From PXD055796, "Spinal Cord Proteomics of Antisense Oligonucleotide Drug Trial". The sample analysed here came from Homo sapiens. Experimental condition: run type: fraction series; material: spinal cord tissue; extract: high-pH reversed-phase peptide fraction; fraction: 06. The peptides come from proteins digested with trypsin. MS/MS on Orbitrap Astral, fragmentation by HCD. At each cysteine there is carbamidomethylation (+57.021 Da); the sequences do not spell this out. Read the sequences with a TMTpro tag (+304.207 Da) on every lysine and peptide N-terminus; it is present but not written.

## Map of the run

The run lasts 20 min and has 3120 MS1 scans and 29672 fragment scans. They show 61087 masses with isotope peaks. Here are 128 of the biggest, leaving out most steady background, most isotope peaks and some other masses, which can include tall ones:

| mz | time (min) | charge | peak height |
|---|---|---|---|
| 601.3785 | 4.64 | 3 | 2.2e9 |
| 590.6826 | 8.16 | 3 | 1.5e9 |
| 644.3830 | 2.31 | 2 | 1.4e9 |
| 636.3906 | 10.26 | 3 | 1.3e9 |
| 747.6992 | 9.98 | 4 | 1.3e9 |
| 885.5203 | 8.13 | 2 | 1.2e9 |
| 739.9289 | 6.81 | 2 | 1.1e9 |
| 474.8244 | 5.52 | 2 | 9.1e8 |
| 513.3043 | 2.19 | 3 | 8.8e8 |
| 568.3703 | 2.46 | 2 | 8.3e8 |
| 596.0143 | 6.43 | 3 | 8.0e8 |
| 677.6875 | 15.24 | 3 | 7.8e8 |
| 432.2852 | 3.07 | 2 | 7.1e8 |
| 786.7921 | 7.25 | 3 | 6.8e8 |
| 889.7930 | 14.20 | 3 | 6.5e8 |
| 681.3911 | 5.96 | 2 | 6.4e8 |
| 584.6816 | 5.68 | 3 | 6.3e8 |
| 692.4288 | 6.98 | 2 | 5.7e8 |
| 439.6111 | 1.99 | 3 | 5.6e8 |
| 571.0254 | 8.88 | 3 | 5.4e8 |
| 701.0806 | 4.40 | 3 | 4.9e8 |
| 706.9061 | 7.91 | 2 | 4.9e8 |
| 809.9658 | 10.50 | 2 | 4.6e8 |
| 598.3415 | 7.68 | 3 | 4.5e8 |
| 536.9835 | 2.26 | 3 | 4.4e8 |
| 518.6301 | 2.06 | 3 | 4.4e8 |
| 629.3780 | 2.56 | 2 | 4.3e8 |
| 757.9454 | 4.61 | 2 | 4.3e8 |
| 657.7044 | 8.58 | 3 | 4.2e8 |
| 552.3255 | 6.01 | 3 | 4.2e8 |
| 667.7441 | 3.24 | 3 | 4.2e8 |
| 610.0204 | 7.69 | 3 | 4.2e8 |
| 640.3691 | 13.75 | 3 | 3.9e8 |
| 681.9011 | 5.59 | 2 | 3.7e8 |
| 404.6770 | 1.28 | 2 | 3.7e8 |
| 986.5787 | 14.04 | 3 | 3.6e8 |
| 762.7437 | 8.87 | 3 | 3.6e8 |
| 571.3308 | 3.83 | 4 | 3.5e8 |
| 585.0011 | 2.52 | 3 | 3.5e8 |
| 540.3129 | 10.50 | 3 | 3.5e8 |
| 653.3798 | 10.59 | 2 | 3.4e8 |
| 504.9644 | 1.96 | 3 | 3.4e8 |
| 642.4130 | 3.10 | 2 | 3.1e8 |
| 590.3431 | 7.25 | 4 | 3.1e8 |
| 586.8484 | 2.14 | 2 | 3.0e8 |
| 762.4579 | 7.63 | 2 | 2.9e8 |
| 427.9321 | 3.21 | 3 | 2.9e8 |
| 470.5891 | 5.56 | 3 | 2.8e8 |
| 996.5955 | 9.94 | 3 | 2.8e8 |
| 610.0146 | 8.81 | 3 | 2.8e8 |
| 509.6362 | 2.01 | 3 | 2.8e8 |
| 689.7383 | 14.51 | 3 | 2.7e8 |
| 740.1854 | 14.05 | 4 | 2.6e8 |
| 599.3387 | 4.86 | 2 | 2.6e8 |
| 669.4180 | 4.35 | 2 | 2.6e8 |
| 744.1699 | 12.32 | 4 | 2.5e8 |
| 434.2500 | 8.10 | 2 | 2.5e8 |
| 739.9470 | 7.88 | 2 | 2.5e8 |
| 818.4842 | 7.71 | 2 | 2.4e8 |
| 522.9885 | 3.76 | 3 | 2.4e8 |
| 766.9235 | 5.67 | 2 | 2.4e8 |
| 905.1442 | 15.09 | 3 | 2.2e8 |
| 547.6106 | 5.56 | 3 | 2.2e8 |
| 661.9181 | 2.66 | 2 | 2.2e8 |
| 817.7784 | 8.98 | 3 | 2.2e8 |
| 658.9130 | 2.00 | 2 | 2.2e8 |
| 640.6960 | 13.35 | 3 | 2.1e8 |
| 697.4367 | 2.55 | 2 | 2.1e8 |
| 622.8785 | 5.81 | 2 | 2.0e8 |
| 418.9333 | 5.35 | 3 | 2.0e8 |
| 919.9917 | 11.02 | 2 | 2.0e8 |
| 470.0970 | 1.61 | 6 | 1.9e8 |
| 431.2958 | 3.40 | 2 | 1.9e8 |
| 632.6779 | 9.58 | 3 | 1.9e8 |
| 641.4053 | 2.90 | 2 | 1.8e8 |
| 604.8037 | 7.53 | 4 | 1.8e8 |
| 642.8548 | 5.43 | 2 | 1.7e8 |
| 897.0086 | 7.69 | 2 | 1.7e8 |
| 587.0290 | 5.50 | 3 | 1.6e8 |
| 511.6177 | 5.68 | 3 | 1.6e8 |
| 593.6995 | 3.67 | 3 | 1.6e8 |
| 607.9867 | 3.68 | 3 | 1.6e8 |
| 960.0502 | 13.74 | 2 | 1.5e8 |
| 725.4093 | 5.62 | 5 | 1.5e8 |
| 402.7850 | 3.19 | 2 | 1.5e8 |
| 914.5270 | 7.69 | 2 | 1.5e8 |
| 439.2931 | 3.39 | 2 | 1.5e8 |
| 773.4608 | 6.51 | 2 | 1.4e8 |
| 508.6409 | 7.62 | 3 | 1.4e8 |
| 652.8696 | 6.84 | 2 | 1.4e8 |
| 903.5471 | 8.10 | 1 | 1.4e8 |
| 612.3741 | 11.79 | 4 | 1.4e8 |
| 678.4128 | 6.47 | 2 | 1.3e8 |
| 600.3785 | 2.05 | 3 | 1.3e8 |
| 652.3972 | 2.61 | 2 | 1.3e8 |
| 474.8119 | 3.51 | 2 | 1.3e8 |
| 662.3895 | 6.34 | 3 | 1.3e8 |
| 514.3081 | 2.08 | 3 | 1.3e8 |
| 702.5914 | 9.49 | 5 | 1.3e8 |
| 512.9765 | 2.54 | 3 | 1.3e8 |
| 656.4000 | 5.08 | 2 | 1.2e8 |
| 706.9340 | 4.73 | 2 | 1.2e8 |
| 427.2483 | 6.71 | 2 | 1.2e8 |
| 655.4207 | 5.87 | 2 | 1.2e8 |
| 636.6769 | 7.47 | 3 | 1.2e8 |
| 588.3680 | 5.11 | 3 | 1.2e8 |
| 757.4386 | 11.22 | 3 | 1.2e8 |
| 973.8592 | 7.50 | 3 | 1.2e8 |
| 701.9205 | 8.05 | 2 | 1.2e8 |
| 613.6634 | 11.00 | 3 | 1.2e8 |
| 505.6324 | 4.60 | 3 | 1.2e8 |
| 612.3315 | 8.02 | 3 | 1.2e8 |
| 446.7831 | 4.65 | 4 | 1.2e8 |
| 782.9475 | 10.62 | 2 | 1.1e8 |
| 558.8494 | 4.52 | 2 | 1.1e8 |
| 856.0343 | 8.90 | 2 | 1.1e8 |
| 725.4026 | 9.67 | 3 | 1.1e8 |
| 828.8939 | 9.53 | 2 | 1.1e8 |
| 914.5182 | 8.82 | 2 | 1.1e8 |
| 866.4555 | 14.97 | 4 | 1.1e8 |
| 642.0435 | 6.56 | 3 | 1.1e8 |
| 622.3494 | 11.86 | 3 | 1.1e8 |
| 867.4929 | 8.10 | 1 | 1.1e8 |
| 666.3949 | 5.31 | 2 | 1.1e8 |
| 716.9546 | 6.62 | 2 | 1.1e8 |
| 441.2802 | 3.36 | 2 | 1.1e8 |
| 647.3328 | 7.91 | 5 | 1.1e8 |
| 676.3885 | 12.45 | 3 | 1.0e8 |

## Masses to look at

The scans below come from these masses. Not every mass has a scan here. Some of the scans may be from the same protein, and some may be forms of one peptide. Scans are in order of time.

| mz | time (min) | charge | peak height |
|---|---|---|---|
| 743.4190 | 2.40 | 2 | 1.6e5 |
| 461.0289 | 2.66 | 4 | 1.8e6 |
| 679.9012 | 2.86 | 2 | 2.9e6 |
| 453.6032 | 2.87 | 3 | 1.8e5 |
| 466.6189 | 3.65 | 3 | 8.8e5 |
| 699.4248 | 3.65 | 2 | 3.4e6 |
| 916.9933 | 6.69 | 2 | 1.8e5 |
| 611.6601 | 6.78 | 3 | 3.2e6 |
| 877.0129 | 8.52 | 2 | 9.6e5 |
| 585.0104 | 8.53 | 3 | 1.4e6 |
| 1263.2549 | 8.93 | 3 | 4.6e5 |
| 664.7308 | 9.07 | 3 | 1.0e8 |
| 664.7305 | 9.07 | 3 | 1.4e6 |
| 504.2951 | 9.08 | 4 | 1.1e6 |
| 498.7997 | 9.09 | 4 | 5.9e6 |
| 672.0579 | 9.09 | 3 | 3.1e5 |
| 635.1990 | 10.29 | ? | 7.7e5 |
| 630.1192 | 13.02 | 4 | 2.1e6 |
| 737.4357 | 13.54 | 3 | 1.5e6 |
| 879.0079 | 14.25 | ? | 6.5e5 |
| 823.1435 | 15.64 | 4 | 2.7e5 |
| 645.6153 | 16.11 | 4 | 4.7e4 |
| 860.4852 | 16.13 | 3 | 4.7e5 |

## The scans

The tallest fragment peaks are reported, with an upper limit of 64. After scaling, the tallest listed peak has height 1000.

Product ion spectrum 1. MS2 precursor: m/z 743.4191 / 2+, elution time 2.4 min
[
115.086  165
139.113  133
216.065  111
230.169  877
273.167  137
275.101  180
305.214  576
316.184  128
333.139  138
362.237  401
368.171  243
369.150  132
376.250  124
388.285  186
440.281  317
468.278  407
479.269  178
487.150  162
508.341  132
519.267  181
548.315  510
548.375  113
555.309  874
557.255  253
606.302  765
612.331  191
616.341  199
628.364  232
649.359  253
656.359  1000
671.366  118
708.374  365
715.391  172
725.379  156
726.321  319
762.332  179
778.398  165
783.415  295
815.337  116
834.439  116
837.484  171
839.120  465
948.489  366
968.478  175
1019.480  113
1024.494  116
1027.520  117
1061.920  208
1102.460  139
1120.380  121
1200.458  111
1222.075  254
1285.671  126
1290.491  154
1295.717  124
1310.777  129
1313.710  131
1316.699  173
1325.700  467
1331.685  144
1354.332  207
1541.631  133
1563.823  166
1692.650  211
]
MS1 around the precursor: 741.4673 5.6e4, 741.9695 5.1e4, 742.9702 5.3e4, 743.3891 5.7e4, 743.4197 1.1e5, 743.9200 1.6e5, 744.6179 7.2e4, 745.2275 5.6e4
Peaks accounted for: 837.484 is y6, 362.237 is b1 +G, 548.315 is b2 +W, 649.359 is b3 +T, 834.439 is b5 +GQ, 948.489 is b7 +GG, 305.214 is cleaved tag
Interpretation: GWTGQGGSK (uncertain, 55%); else something else (uncertain, 45%)
Source protein: ATP-dependent 6-phosphofructokinase, muscle type (PFKM, P08237), if the peptide is right

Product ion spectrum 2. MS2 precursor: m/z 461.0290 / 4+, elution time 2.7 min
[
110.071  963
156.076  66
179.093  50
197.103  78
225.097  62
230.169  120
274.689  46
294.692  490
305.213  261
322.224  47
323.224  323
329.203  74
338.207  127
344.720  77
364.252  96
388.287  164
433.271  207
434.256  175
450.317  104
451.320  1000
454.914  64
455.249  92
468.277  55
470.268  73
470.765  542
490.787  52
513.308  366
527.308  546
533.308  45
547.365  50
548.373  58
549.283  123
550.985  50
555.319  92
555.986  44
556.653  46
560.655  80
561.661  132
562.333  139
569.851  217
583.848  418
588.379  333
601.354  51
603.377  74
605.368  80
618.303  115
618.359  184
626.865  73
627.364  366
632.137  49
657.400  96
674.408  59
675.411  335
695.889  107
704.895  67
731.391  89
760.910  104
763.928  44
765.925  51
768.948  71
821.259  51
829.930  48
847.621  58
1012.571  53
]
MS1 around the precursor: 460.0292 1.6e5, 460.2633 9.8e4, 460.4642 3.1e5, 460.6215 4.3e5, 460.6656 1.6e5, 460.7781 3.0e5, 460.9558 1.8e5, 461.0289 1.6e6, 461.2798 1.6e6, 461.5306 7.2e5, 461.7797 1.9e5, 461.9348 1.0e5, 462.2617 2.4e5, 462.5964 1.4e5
Peaks accounted for: no ion series assigned
Interpretation: none found

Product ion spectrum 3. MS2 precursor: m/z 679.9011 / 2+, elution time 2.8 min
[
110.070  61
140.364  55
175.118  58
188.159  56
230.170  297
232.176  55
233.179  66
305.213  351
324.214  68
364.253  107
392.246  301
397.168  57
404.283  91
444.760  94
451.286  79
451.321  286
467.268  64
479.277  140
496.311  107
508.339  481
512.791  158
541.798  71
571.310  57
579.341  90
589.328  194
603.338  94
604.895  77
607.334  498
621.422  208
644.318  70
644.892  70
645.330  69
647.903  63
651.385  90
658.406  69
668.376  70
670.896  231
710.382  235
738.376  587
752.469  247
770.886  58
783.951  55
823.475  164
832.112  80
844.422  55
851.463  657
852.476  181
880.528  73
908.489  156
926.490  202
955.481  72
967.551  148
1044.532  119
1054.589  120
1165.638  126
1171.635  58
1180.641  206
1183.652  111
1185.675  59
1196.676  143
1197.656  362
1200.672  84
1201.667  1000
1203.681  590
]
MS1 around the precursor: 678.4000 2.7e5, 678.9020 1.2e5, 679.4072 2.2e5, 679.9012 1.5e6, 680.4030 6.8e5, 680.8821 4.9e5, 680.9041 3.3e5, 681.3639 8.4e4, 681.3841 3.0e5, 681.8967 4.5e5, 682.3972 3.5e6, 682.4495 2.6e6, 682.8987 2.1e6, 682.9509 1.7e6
Peaks accounted for: 451.321 is y1 +K, 508.339 is y2 +G, 621.422 is y3 +I, 752.469 is y4 +M, 880.528 is y5 +Q, 967.551 is y6 +S, 392.246 is b1 +S, 479.277 is b2 +S, 607.334 is b3 +Q, 738.376 is b4 +M, 851.463 is b5 +I, 908.489 is b6 +G, 589.328 is b3-H2O, 364.253 is a1, 451.286 is a2, 579.341 is a3, 710.382 is a4, 670.896 is p-H2O++, 305.213 is cleaved tag
Interpretation: SSQMIGK (secure, 99%)
Source protein: Succinate--CoA ligase [ADP-forming] subunit beta, mitochondrial (SUCLA2, Q9P2R7)

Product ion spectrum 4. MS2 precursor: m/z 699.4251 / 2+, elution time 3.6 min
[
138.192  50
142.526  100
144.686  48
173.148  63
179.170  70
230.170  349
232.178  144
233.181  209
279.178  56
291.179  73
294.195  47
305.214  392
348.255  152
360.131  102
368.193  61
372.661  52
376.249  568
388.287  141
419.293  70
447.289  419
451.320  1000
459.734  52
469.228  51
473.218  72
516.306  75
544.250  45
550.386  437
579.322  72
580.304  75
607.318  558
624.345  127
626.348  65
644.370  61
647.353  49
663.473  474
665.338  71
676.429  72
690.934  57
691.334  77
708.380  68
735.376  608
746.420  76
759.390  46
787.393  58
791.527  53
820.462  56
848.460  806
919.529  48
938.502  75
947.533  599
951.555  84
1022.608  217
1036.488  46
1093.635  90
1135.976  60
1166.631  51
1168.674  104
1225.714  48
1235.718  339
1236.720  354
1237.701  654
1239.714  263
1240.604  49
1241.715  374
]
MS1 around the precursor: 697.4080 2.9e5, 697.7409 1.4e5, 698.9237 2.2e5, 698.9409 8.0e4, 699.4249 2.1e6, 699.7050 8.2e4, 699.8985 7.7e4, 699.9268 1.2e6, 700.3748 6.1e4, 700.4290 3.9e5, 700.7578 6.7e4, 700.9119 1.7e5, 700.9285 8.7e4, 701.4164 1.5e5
Peaks accounted for: 451.320 is y1 +K, 550.386 is y2 +V, 663.473 is y3 +L, 791.527 is y4 +Q, 951.555 is y5 +C, 1022.608 is y6 +A, 376.249 is b1 +A, 447.289 is b2 +A, 607.318 is b3 +C, 735.376 is b4 +Q, 848.460 is b5 +L, 947.533 is b6 +V, 348.255 is a1, 419.293 is a2, 579.322 is a3, 820.462 is a5, 919.529 is a6, 360.131 is int ACQ, 473.218 is int ACQL, 305.214 is cleaved tag
Interpretation: AACQLVK (secure, 99%)
Source protein: WD repeat-containing protein 37 (WDR37, Q9Y2I8)

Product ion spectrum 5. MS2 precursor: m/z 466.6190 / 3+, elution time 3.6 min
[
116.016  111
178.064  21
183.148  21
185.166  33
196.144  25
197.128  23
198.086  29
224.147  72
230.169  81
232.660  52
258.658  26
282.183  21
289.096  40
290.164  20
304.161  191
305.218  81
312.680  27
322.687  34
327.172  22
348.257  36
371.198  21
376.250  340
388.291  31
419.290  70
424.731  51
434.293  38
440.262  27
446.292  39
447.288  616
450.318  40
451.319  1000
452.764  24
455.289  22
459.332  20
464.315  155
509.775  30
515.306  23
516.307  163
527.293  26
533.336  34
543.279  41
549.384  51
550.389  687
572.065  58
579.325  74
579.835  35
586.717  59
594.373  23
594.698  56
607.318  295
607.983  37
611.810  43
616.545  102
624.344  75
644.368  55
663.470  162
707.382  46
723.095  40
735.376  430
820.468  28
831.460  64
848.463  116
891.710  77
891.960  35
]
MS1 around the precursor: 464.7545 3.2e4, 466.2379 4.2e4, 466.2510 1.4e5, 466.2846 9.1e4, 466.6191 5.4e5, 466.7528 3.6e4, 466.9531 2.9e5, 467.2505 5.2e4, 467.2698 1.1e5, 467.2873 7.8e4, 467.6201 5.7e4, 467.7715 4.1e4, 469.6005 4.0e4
The same neutral mass as scan 4, in a different charge state and at about the same time. The peaks in common include that scan's b1, b2, b3, b4, b5, y1, y2 and y3.
Peaks accounted for: 451.319 is y1 +K, 550.389 is y2 +V, 663.470 is y3 +L, 376.250 is b1 +A, 447.288 is b2 +A, 607.318 is b3 +C, 735.376 is b4 +Q, 848.463 is b5 +L, 434.293 is y1-NH3, 348.257 is a1, 419.290 is a2, 579.325 is a3, 707.382 is a4, 820.468 is a5, 289.096 is int CQ
Interpretation: AACQLVK (secure, 99%)
Source protein: WD repeat-containing protein 37 (WDR37, Q9Y2I8)

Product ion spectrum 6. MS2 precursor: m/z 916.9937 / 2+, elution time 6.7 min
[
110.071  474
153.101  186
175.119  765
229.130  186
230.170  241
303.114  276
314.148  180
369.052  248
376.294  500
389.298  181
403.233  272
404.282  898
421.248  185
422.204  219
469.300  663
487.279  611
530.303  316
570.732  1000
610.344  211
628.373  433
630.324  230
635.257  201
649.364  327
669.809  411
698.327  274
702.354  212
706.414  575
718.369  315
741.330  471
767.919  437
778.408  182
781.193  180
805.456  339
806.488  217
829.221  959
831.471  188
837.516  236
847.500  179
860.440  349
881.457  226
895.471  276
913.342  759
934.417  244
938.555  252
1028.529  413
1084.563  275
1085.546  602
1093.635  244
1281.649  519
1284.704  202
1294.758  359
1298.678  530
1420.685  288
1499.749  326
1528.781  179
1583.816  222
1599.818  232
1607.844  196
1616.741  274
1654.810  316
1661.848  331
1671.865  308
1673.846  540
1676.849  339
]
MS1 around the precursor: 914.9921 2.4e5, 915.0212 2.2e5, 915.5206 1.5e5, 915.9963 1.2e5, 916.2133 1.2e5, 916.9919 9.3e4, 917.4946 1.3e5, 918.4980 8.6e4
Peaks accounted for: 175.119 is y1 +R, 530.303 is y5, 718.369 is y7 +GM, 860.440 is y9 +AA, 1028.529 is y11 +AP, 1085.546 is y12 +G, 404.282 is b1 +V, 649.364 is b3 +MN, 805.456 is b5 +VG, 303.114 is int GMN
Interpretation: VMNVGAPAAGMNAAVR (secure, 98%)
Source protein: ATP-dependent 6-phosphofructokinase, muscle type (PFKM, P08237)

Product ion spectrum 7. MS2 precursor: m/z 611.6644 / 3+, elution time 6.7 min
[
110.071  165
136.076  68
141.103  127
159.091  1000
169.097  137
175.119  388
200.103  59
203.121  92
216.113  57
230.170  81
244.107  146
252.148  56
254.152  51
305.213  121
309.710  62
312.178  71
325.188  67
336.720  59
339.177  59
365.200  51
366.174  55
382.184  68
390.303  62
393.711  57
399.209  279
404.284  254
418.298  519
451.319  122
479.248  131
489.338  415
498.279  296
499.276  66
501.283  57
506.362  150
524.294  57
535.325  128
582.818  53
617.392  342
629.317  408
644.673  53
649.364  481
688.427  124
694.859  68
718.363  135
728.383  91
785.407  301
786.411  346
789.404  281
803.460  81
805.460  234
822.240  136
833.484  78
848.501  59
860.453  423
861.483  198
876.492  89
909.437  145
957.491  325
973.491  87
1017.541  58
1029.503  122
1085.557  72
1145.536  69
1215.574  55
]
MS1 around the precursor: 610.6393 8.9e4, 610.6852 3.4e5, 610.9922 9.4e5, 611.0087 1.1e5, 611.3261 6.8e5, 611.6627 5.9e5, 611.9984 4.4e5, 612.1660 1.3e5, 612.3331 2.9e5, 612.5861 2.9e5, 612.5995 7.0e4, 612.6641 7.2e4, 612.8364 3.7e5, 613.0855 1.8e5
Same neutral mass as scan 6, in a different charge state and at about the same time. The peaks in common include scan 6's b1, b3, b5, y1, y7, y9 and y12.
Peaks accounted for: 175.119 is y1 +R, 718.363 is y7, 789.404 is y8 +A, 860.453 is y9 +A, 957.491 is y10 +P, 479.248 is y10++, 1085.557 is y12 +GA, 404.284 is b1 +V, 535.325 is b2 +M, 649.364 is b3 +N, 805.460 is b5 +VG, 876.492 is b6 +A, 848.501 is a6, 200.103 is int AAG, 325.188 is int VGAP, 305.213 is cleaved tag
Interpretation: VMNVGAPAAGMNAAVR (secure, 99%)
Source protein: ATP-dependent 6-phosphofructokinase, muscle type (PFKM, P08237)

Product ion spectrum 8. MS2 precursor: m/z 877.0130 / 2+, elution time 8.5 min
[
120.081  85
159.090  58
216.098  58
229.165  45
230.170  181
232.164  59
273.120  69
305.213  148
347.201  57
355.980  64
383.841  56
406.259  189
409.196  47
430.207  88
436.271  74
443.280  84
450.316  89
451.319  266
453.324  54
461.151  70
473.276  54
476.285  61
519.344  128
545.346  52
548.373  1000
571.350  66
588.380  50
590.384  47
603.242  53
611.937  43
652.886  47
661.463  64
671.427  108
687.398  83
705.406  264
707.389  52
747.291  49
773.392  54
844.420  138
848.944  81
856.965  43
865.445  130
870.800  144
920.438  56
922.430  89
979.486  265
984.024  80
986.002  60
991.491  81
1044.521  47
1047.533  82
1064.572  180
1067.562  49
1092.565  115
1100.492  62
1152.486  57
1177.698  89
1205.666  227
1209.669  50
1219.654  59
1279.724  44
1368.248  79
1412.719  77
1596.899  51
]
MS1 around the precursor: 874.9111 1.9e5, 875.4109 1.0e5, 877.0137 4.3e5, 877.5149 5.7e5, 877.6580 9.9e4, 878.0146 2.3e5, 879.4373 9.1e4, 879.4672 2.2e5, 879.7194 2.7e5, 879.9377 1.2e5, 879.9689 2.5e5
Peaks accounted for: 451.319 is y1 +K, 548.373 is y2 +P, 661.463 is y3 +L, 406.259 is b1 +T, 519.344 is b2 +L, 590.384 is b3 +A, 705.406 is b4 +D, 865.445 is b5 +C, 979.486 is b6 +N, 1092.565 is b7 +L, 1205.666 is b8 +L, 687.398 is b4-H2O, 1064.572 is a7, 305.213 is cleaved tag
Interpretation: TLADCNLLPK (secure, 99%)
Source protein: Chloride intracellular channel protein 1 (CLIC1, O00299) (or a close relative)

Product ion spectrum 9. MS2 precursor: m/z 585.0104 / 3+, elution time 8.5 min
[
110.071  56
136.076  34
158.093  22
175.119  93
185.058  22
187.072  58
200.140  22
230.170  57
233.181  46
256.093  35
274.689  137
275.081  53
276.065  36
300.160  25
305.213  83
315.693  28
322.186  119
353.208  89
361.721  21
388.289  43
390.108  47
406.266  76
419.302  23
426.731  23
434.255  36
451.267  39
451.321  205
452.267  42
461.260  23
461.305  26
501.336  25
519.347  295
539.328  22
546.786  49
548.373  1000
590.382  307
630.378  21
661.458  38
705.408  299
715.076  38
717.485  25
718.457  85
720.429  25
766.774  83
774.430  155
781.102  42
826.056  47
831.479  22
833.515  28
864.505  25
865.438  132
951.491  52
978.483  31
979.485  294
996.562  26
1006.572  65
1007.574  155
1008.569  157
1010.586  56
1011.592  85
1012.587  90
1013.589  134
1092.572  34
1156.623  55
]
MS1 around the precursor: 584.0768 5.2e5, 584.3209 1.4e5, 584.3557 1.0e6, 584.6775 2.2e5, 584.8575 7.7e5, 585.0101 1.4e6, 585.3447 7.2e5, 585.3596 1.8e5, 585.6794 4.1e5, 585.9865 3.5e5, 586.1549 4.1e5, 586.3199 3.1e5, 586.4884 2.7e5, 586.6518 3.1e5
The same neutral mass as scan 8, in a different charge state and at about the same time. The peaks in common include scan 8's b3, b4, b5, b6, b7, y1, y2 and y3.
Peaks accounted for: 451.321 is y1 +K, 548.373 is y2 +P, 274.689 is y2++, 661.458 is y3 +L, 406.266 is b1 +T, 519.347 is b2 +L, 590.382 is b3 +A, 705.408 is b4 +D, 865.438 is b5 +C, 979.485 is b6 +N, 1092.572 is b7 +L, 501.336 is b2-H2O, 951.491 is a6, 187.072 is int AD, 275.081 is int CN, 276.065 is int DC, 390.108 is int DCN, 305.213 is cleaved tag
Interpretation: TLADCNLLPK (secure, 99%)
Source protein: Chloride intracellular channel protein 1 (CLIC1, O00299) (or a close relative)

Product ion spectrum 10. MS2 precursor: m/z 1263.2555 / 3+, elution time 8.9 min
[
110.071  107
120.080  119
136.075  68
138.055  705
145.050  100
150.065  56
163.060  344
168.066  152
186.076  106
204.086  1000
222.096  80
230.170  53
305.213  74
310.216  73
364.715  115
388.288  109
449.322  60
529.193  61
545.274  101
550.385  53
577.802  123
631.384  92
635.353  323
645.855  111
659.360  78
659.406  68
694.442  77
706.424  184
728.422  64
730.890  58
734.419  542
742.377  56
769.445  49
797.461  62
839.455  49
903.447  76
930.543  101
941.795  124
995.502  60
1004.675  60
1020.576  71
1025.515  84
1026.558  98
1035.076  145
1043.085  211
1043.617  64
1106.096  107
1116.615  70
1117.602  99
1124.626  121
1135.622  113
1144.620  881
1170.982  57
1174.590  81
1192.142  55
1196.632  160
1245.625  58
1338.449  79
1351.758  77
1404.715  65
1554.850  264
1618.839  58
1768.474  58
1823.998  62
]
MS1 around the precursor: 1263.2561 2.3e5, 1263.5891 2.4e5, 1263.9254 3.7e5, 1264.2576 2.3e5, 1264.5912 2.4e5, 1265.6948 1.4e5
Peaks accounted for: 728.422 is y3 +YNK, 364.715 is y3++, 1351.758 is y9, 635.353 is b3 +CGL, 734.419 is b4 +V, 930.543 is b6 +PV, 1043.617 is b7 +L, 1025.515 is y6-NH3, 706.424 is a4, 138.055 is HexNAc fragment, 168.066 is HexNAc-2H2O, 186.076 is HexNAc-H2O, 204.086 is HexNAc, 1043.085 is Y0++, 1144.620 is Y1++, 136.075 is immonium Y, 305.213 is cleaved tag
Interpretation: CGLVPVLAENYN[Glycan:HexNAc2Hex8]K (probable, 90%)
Source protein: Serotransferrin (TF, P02787)

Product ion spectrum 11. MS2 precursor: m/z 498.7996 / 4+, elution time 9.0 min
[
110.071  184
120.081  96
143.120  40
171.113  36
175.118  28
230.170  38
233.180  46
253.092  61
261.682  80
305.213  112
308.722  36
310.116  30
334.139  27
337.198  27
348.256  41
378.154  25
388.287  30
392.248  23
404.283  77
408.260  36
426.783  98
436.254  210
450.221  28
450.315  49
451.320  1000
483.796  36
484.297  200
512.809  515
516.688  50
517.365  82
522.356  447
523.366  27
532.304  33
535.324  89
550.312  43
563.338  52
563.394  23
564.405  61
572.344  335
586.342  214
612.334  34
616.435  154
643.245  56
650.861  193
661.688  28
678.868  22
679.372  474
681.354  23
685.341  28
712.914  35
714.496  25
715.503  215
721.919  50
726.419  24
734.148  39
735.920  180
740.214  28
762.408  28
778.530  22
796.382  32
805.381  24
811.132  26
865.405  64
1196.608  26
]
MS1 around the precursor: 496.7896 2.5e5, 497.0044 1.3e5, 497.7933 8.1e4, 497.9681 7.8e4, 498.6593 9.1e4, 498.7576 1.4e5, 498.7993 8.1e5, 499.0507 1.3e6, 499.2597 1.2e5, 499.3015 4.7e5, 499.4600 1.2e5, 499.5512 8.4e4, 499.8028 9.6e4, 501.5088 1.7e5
Peaks accounted for: 451.320 is y1 +K, 522.356 is y2 +A, 261.682 is y2++, 404.283 is b1 +V, 517.365 is b2 +L, 616.435 is b3 +V, 715.503 is b4 +V, 426.783 is b5++ +H, 484.297 is b6++ +D, 512.809 is b7++ +G, 586.342 is b8++ +F, 650.861 is b9++ +E, 679.372 is b10++ +G, 735.920 is b11++ +L, 171.113 is int GL, 253.092 is int HD, 310.116 is int HDG, 334.139 is int GFE, 110.071 is immonium H, 120.081 is immonium F, 305.213 is cleaved tag
Interpretation: VLVVHDGFEGLAK (secure, 99%)
Source protein: ATP-dependent 6-phosphofructokinase, muscle type (PFKM, P08237)

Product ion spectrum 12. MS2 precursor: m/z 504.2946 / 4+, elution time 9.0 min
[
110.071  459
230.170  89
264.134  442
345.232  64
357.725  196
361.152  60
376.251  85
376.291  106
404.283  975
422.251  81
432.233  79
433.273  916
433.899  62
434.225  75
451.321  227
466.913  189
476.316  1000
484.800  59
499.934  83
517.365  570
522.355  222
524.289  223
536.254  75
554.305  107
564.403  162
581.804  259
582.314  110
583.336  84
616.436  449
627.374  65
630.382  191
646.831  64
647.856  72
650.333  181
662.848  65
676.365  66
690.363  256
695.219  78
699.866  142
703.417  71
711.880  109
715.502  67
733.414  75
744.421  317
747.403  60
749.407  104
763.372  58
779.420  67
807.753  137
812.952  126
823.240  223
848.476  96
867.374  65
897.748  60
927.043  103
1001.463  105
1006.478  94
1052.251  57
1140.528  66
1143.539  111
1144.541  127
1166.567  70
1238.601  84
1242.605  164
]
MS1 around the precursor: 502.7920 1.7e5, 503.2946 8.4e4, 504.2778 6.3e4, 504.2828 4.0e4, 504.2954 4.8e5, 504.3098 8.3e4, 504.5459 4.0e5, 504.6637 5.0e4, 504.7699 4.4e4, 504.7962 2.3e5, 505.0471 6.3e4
Compared with scan 11, this peptide measures about 21.98 Da heavier. Recurring here: scan 11's b1, b2, b3, b4, y1 and y2. Moved by the same mass, divided by the ion's charge: scan 11's b10++ to 690.363.
Peaks accounted for: 451.321 is y1 +K, 522.355 is y2 +A, 422.251 is y5++ +E[Cation:Na]GL, 524.289 is y7++ +GF, 581.804 is y8++ +D, 650.333 is y9++ +H, 433.899 is y9+++, 699.866 is y10++ +V, 466.913 is y10+++, 749.407 is y11++ +V, 499.934 is y11+++, 404.283 is b1 +V, 517.365 is b2 +L, 616.436 is b3 +V, 715.502 is b4 +V, 690.363 is b10++, 376.291 is a1, 110.071 is immonium H
Interpretation: VLVVHDGFEGLAK plus a sodium ion in place of a proton (+21.982 Da), site not determined (probable, 90%)
Source protein: ATP-dependent 6-phosphofructokinase, muscle type (PFKM, P08237)

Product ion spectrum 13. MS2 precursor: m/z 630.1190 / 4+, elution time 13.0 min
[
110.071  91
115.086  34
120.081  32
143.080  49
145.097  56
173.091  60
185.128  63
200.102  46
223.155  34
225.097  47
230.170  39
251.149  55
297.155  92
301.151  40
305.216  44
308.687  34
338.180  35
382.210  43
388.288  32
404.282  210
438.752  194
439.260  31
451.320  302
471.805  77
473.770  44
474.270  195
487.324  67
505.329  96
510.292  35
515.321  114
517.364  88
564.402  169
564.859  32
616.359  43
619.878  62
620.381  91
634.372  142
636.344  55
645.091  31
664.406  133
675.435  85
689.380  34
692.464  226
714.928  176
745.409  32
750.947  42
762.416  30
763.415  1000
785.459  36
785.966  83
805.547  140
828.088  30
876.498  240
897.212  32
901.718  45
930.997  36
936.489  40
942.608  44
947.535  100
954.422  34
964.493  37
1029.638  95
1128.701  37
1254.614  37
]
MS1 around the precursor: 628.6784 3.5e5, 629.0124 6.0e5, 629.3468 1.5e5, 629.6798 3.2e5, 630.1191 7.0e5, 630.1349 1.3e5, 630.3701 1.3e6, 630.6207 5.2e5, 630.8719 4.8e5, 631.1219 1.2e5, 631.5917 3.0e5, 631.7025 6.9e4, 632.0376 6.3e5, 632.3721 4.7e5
Peaks accounted for: 451.320 is y1 +K, 564.402 is y2 +L, 692.464 is y3 +Q, 805.547 is y4 +L, 942.608 is y5 +H, 471.805 is y5++, 1029.638 is y6 +S, 515.321 is y6++, 1128.701 is y7 +V, 564.859 is y7++, 664.406 is y9++ +AQ, 714.928 is y10++ +T, 785.966 is y12++ +AA, 404.282 is b1 +V, 505.329 is b2 +T, 634.372 is b3 +E, 763.415 is b4 +E, 876.498 is b5 +L, 947.535 is b6 +A, 675.435 is y3-NH3, 619.878 is y8-H2O++, 487.324 is b2-H2O, 616.359 is b3-H2O, 745.409 is b4-H2O, 115.086 is int AA-CO, 143.080 is int AA, 145.097 is int AT-CO, 173.091 is int AT, 185.128 is int LA, 200.102 is int AQ, 223.155 is int HL-CO, 225.097 is int SH, 251.149 is int HL, 301.151 is int TAQ, 338.180 is int SHL, 110.071 is immonium H, 305.216 is cleaved tag, 620.381 is y8-H2O++ M+1
Interpretation: VTEELAAATAQVSHLQLK (secure, 99%)
Source protein: FK506-binding protein 15 (FKBP15, Q5T1M5)

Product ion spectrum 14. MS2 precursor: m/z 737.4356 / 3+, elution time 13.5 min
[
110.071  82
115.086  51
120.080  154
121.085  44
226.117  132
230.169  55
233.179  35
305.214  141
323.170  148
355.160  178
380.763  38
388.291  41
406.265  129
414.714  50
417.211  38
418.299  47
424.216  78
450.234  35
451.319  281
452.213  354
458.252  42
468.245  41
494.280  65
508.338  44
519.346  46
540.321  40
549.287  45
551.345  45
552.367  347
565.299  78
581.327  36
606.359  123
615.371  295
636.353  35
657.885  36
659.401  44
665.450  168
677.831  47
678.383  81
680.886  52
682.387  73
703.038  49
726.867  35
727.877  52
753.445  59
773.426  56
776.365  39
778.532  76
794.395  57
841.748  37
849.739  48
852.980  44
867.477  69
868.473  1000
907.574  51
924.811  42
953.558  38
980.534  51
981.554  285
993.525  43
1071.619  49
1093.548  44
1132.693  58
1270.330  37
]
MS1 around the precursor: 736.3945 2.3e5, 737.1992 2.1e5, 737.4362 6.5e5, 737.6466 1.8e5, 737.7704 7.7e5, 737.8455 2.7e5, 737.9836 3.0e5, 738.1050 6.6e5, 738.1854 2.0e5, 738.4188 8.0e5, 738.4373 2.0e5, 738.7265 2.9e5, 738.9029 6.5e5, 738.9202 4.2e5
Peaks accounted for: 451.319 is y1 +K, 552.367 is y2 +T, 665.450 is y3 +L, 778.532 is y4 +I, 907.574 is y5 +E, 1132.693 is y7 +PQ, 615.371 is y8++ +P, 406.265 is b1 +T, 519.346 is b2 +I, 753.445 is b4 +SF, 868.473 is b5 +D, 981.554 is b6 +I, 380.763 is y4-H2O++, 953.558 is a6, 226.117 is int PQ, 323.170 is int PPQ, 355.160 is int PQE, 452.213 is int PPQE, 468.245 is int PQEI, 565.299 is int PPQEI, 581.327 is int PQEIL, 678.383 is int PPQEIL, 120.080 is immonium F, 305.214 is cleaved tag
Interpretation: TISFDIPPQEILTK (secure, 99%)
Source protein: Stomatin (STOM, P27105)

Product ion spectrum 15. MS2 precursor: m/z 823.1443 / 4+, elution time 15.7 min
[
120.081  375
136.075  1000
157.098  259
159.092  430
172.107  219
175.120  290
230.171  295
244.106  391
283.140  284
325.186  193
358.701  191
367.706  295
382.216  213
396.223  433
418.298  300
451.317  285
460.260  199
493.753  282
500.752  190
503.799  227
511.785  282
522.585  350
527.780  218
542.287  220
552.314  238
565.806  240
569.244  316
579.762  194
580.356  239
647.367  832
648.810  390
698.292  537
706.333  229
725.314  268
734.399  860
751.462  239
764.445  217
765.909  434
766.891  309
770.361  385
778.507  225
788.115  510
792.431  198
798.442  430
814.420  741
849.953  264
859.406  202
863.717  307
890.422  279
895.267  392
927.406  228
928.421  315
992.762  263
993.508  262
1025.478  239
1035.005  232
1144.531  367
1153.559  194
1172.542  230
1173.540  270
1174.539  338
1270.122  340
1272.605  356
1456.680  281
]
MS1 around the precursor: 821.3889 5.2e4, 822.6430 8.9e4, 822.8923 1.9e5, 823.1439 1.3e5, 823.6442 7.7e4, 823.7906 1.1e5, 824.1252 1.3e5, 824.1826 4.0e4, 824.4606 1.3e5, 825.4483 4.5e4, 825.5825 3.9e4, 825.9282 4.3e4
Peaks accounted for: 175.120 is y1 +R, 569.244 is y4 +YCA, 698.292 is y5 +E, 1025.478 is y8 +VLD, 1172.542 is y9 +F, 1456.680 is y12 +GQV, 418.298 is b1 +L, 647.367 is b3 +ND, 734.399 is b4 +S, 1144.531 is b7 +YSC, 283.140 is int PGQ, 120.081 is immonium F, 136.075 is immonium Y, 159.092 is immonium W, 1173.540 is y9 M+1, 1174.539 is y9 M+2
Interpretation: LNDSYSCLGWFSPGQVFVLDEYCAR with an M+2 precursor (probable, 90%)
Source protein: Calcium-dependent secretion activator 1 (CADPS, Q9ULU8) (or a close relative)

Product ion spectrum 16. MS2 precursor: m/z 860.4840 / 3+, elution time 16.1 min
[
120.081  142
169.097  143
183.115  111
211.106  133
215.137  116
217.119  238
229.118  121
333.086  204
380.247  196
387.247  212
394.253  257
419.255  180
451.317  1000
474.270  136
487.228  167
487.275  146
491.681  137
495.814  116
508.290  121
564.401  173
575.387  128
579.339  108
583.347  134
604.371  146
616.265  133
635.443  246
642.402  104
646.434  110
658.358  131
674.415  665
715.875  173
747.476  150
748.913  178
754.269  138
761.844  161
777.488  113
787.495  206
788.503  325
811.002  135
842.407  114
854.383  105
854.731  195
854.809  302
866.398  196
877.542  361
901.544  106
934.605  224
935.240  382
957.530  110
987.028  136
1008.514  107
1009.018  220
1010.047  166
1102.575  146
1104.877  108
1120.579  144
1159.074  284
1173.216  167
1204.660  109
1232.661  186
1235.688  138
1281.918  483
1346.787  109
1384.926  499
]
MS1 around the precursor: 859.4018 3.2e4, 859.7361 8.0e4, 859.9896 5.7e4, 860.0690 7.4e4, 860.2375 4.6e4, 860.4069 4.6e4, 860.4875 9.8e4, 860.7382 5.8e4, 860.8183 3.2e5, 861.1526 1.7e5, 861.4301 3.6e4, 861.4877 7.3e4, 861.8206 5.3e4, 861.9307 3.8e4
Peaks accounted for: 451.317 is y1 +K, 564.401 is y2 +L, 635.443 is y3 +A, 877.542 is y5 +NQ, 495.814 is y6++ +L, 674.415 is b4, 787.495 is b5 +L, 1232.661 is b9, 575.387 is a3, 1204.660 is a9, 854.809 is p-NH3+++, 333.086 is int CDG
Interpretation: ALNALCDGLIDELNQALK (probable, 90%)
Source protein: Enoyl-CoA hydratase, mitochondrial (ECHS1, P30084)

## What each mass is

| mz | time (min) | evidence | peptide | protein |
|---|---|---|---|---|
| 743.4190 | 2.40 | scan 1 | GWTGQGGSK (uncertain) | PFKM, if the peptide is right |
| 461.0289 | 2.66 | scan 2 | unknown | - |
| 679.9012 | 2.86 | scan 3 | SSQMIGK | SUCLA2 |
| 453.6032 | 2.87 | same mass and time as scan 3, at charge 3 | SSQMIGK | SUCLA2 |
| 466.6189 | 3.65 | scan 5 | AACQLVK | WDR37 |
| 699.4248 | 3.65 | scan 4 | AACQLVK | WDR37 |
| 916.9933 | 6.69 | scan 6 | VMNVGAPAAGMNAAVR | PFKM |
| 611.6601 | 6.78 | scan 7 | VMNVGAPAAGMNAAVR | PFKM |
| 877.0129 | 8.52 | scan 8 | TLADCNLLPK | CLIC1 (or a close relative) |
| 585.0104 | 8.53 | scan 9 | TLADCNLLPK | CLIC1 (or a close relative) |
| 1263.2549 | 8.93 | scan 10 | CGLVPVLAENYN[Glycan:HexNAc2Hex8]K | TF |
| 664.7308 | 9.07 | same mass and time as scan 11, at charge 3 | VLVVHDGFEGLAK | PFKM |
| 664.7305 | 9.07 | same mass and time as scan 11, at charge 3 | VLVVHDGFEGLAK | PFKM |
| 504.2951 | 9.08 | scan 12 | VLVVHDGFEGLAK + a sodium ion in place of a proton (+21.982 Da) (site open) | PFKM |
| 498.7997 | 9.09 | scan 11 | VLVVHDGFEGLAK | PFKM |
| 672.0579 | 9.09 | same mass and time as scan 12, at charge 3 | VLVVHDGFEGLAK + a sodium ion in place of a proton (+21.982 Da) (site open) | PFKM |
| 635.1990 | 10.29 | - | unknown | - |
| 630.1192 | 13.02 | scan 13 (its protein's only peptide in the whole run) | VTEELAAATAQVSHLQLK | FKBP15 (rests on one peptide) |
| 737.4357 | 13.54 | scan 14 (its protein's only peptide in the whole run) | TISFDIPPQEILTK | STOM (rests on one peptide) |
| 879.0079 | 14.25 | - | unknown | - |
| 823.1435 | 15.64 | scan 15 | LNDSYSCLGWFSPGQVFVLDEYCAR with an M+2 precursor | CADPS (or a close relative) |
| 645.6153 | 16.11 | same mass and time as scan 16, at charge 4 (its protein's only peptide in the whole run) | ALNALCDGLIDELNQALK | ECHS1 (rests on one peptide) |
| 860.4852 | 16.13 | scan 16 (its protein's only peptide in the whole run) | ALNALCDGLIDELNQALK | ECHS1 (rests on one peptide) |

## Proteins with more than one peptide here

- Scans 6, 7, 11 and 12: 2 peptides of ATP-dependent 6-phosphofructokinase, muscle type (PFKM, P08237). These scans cover residues 405-420 and 433-445 of its 780 residues. Scan 1 may belong here too.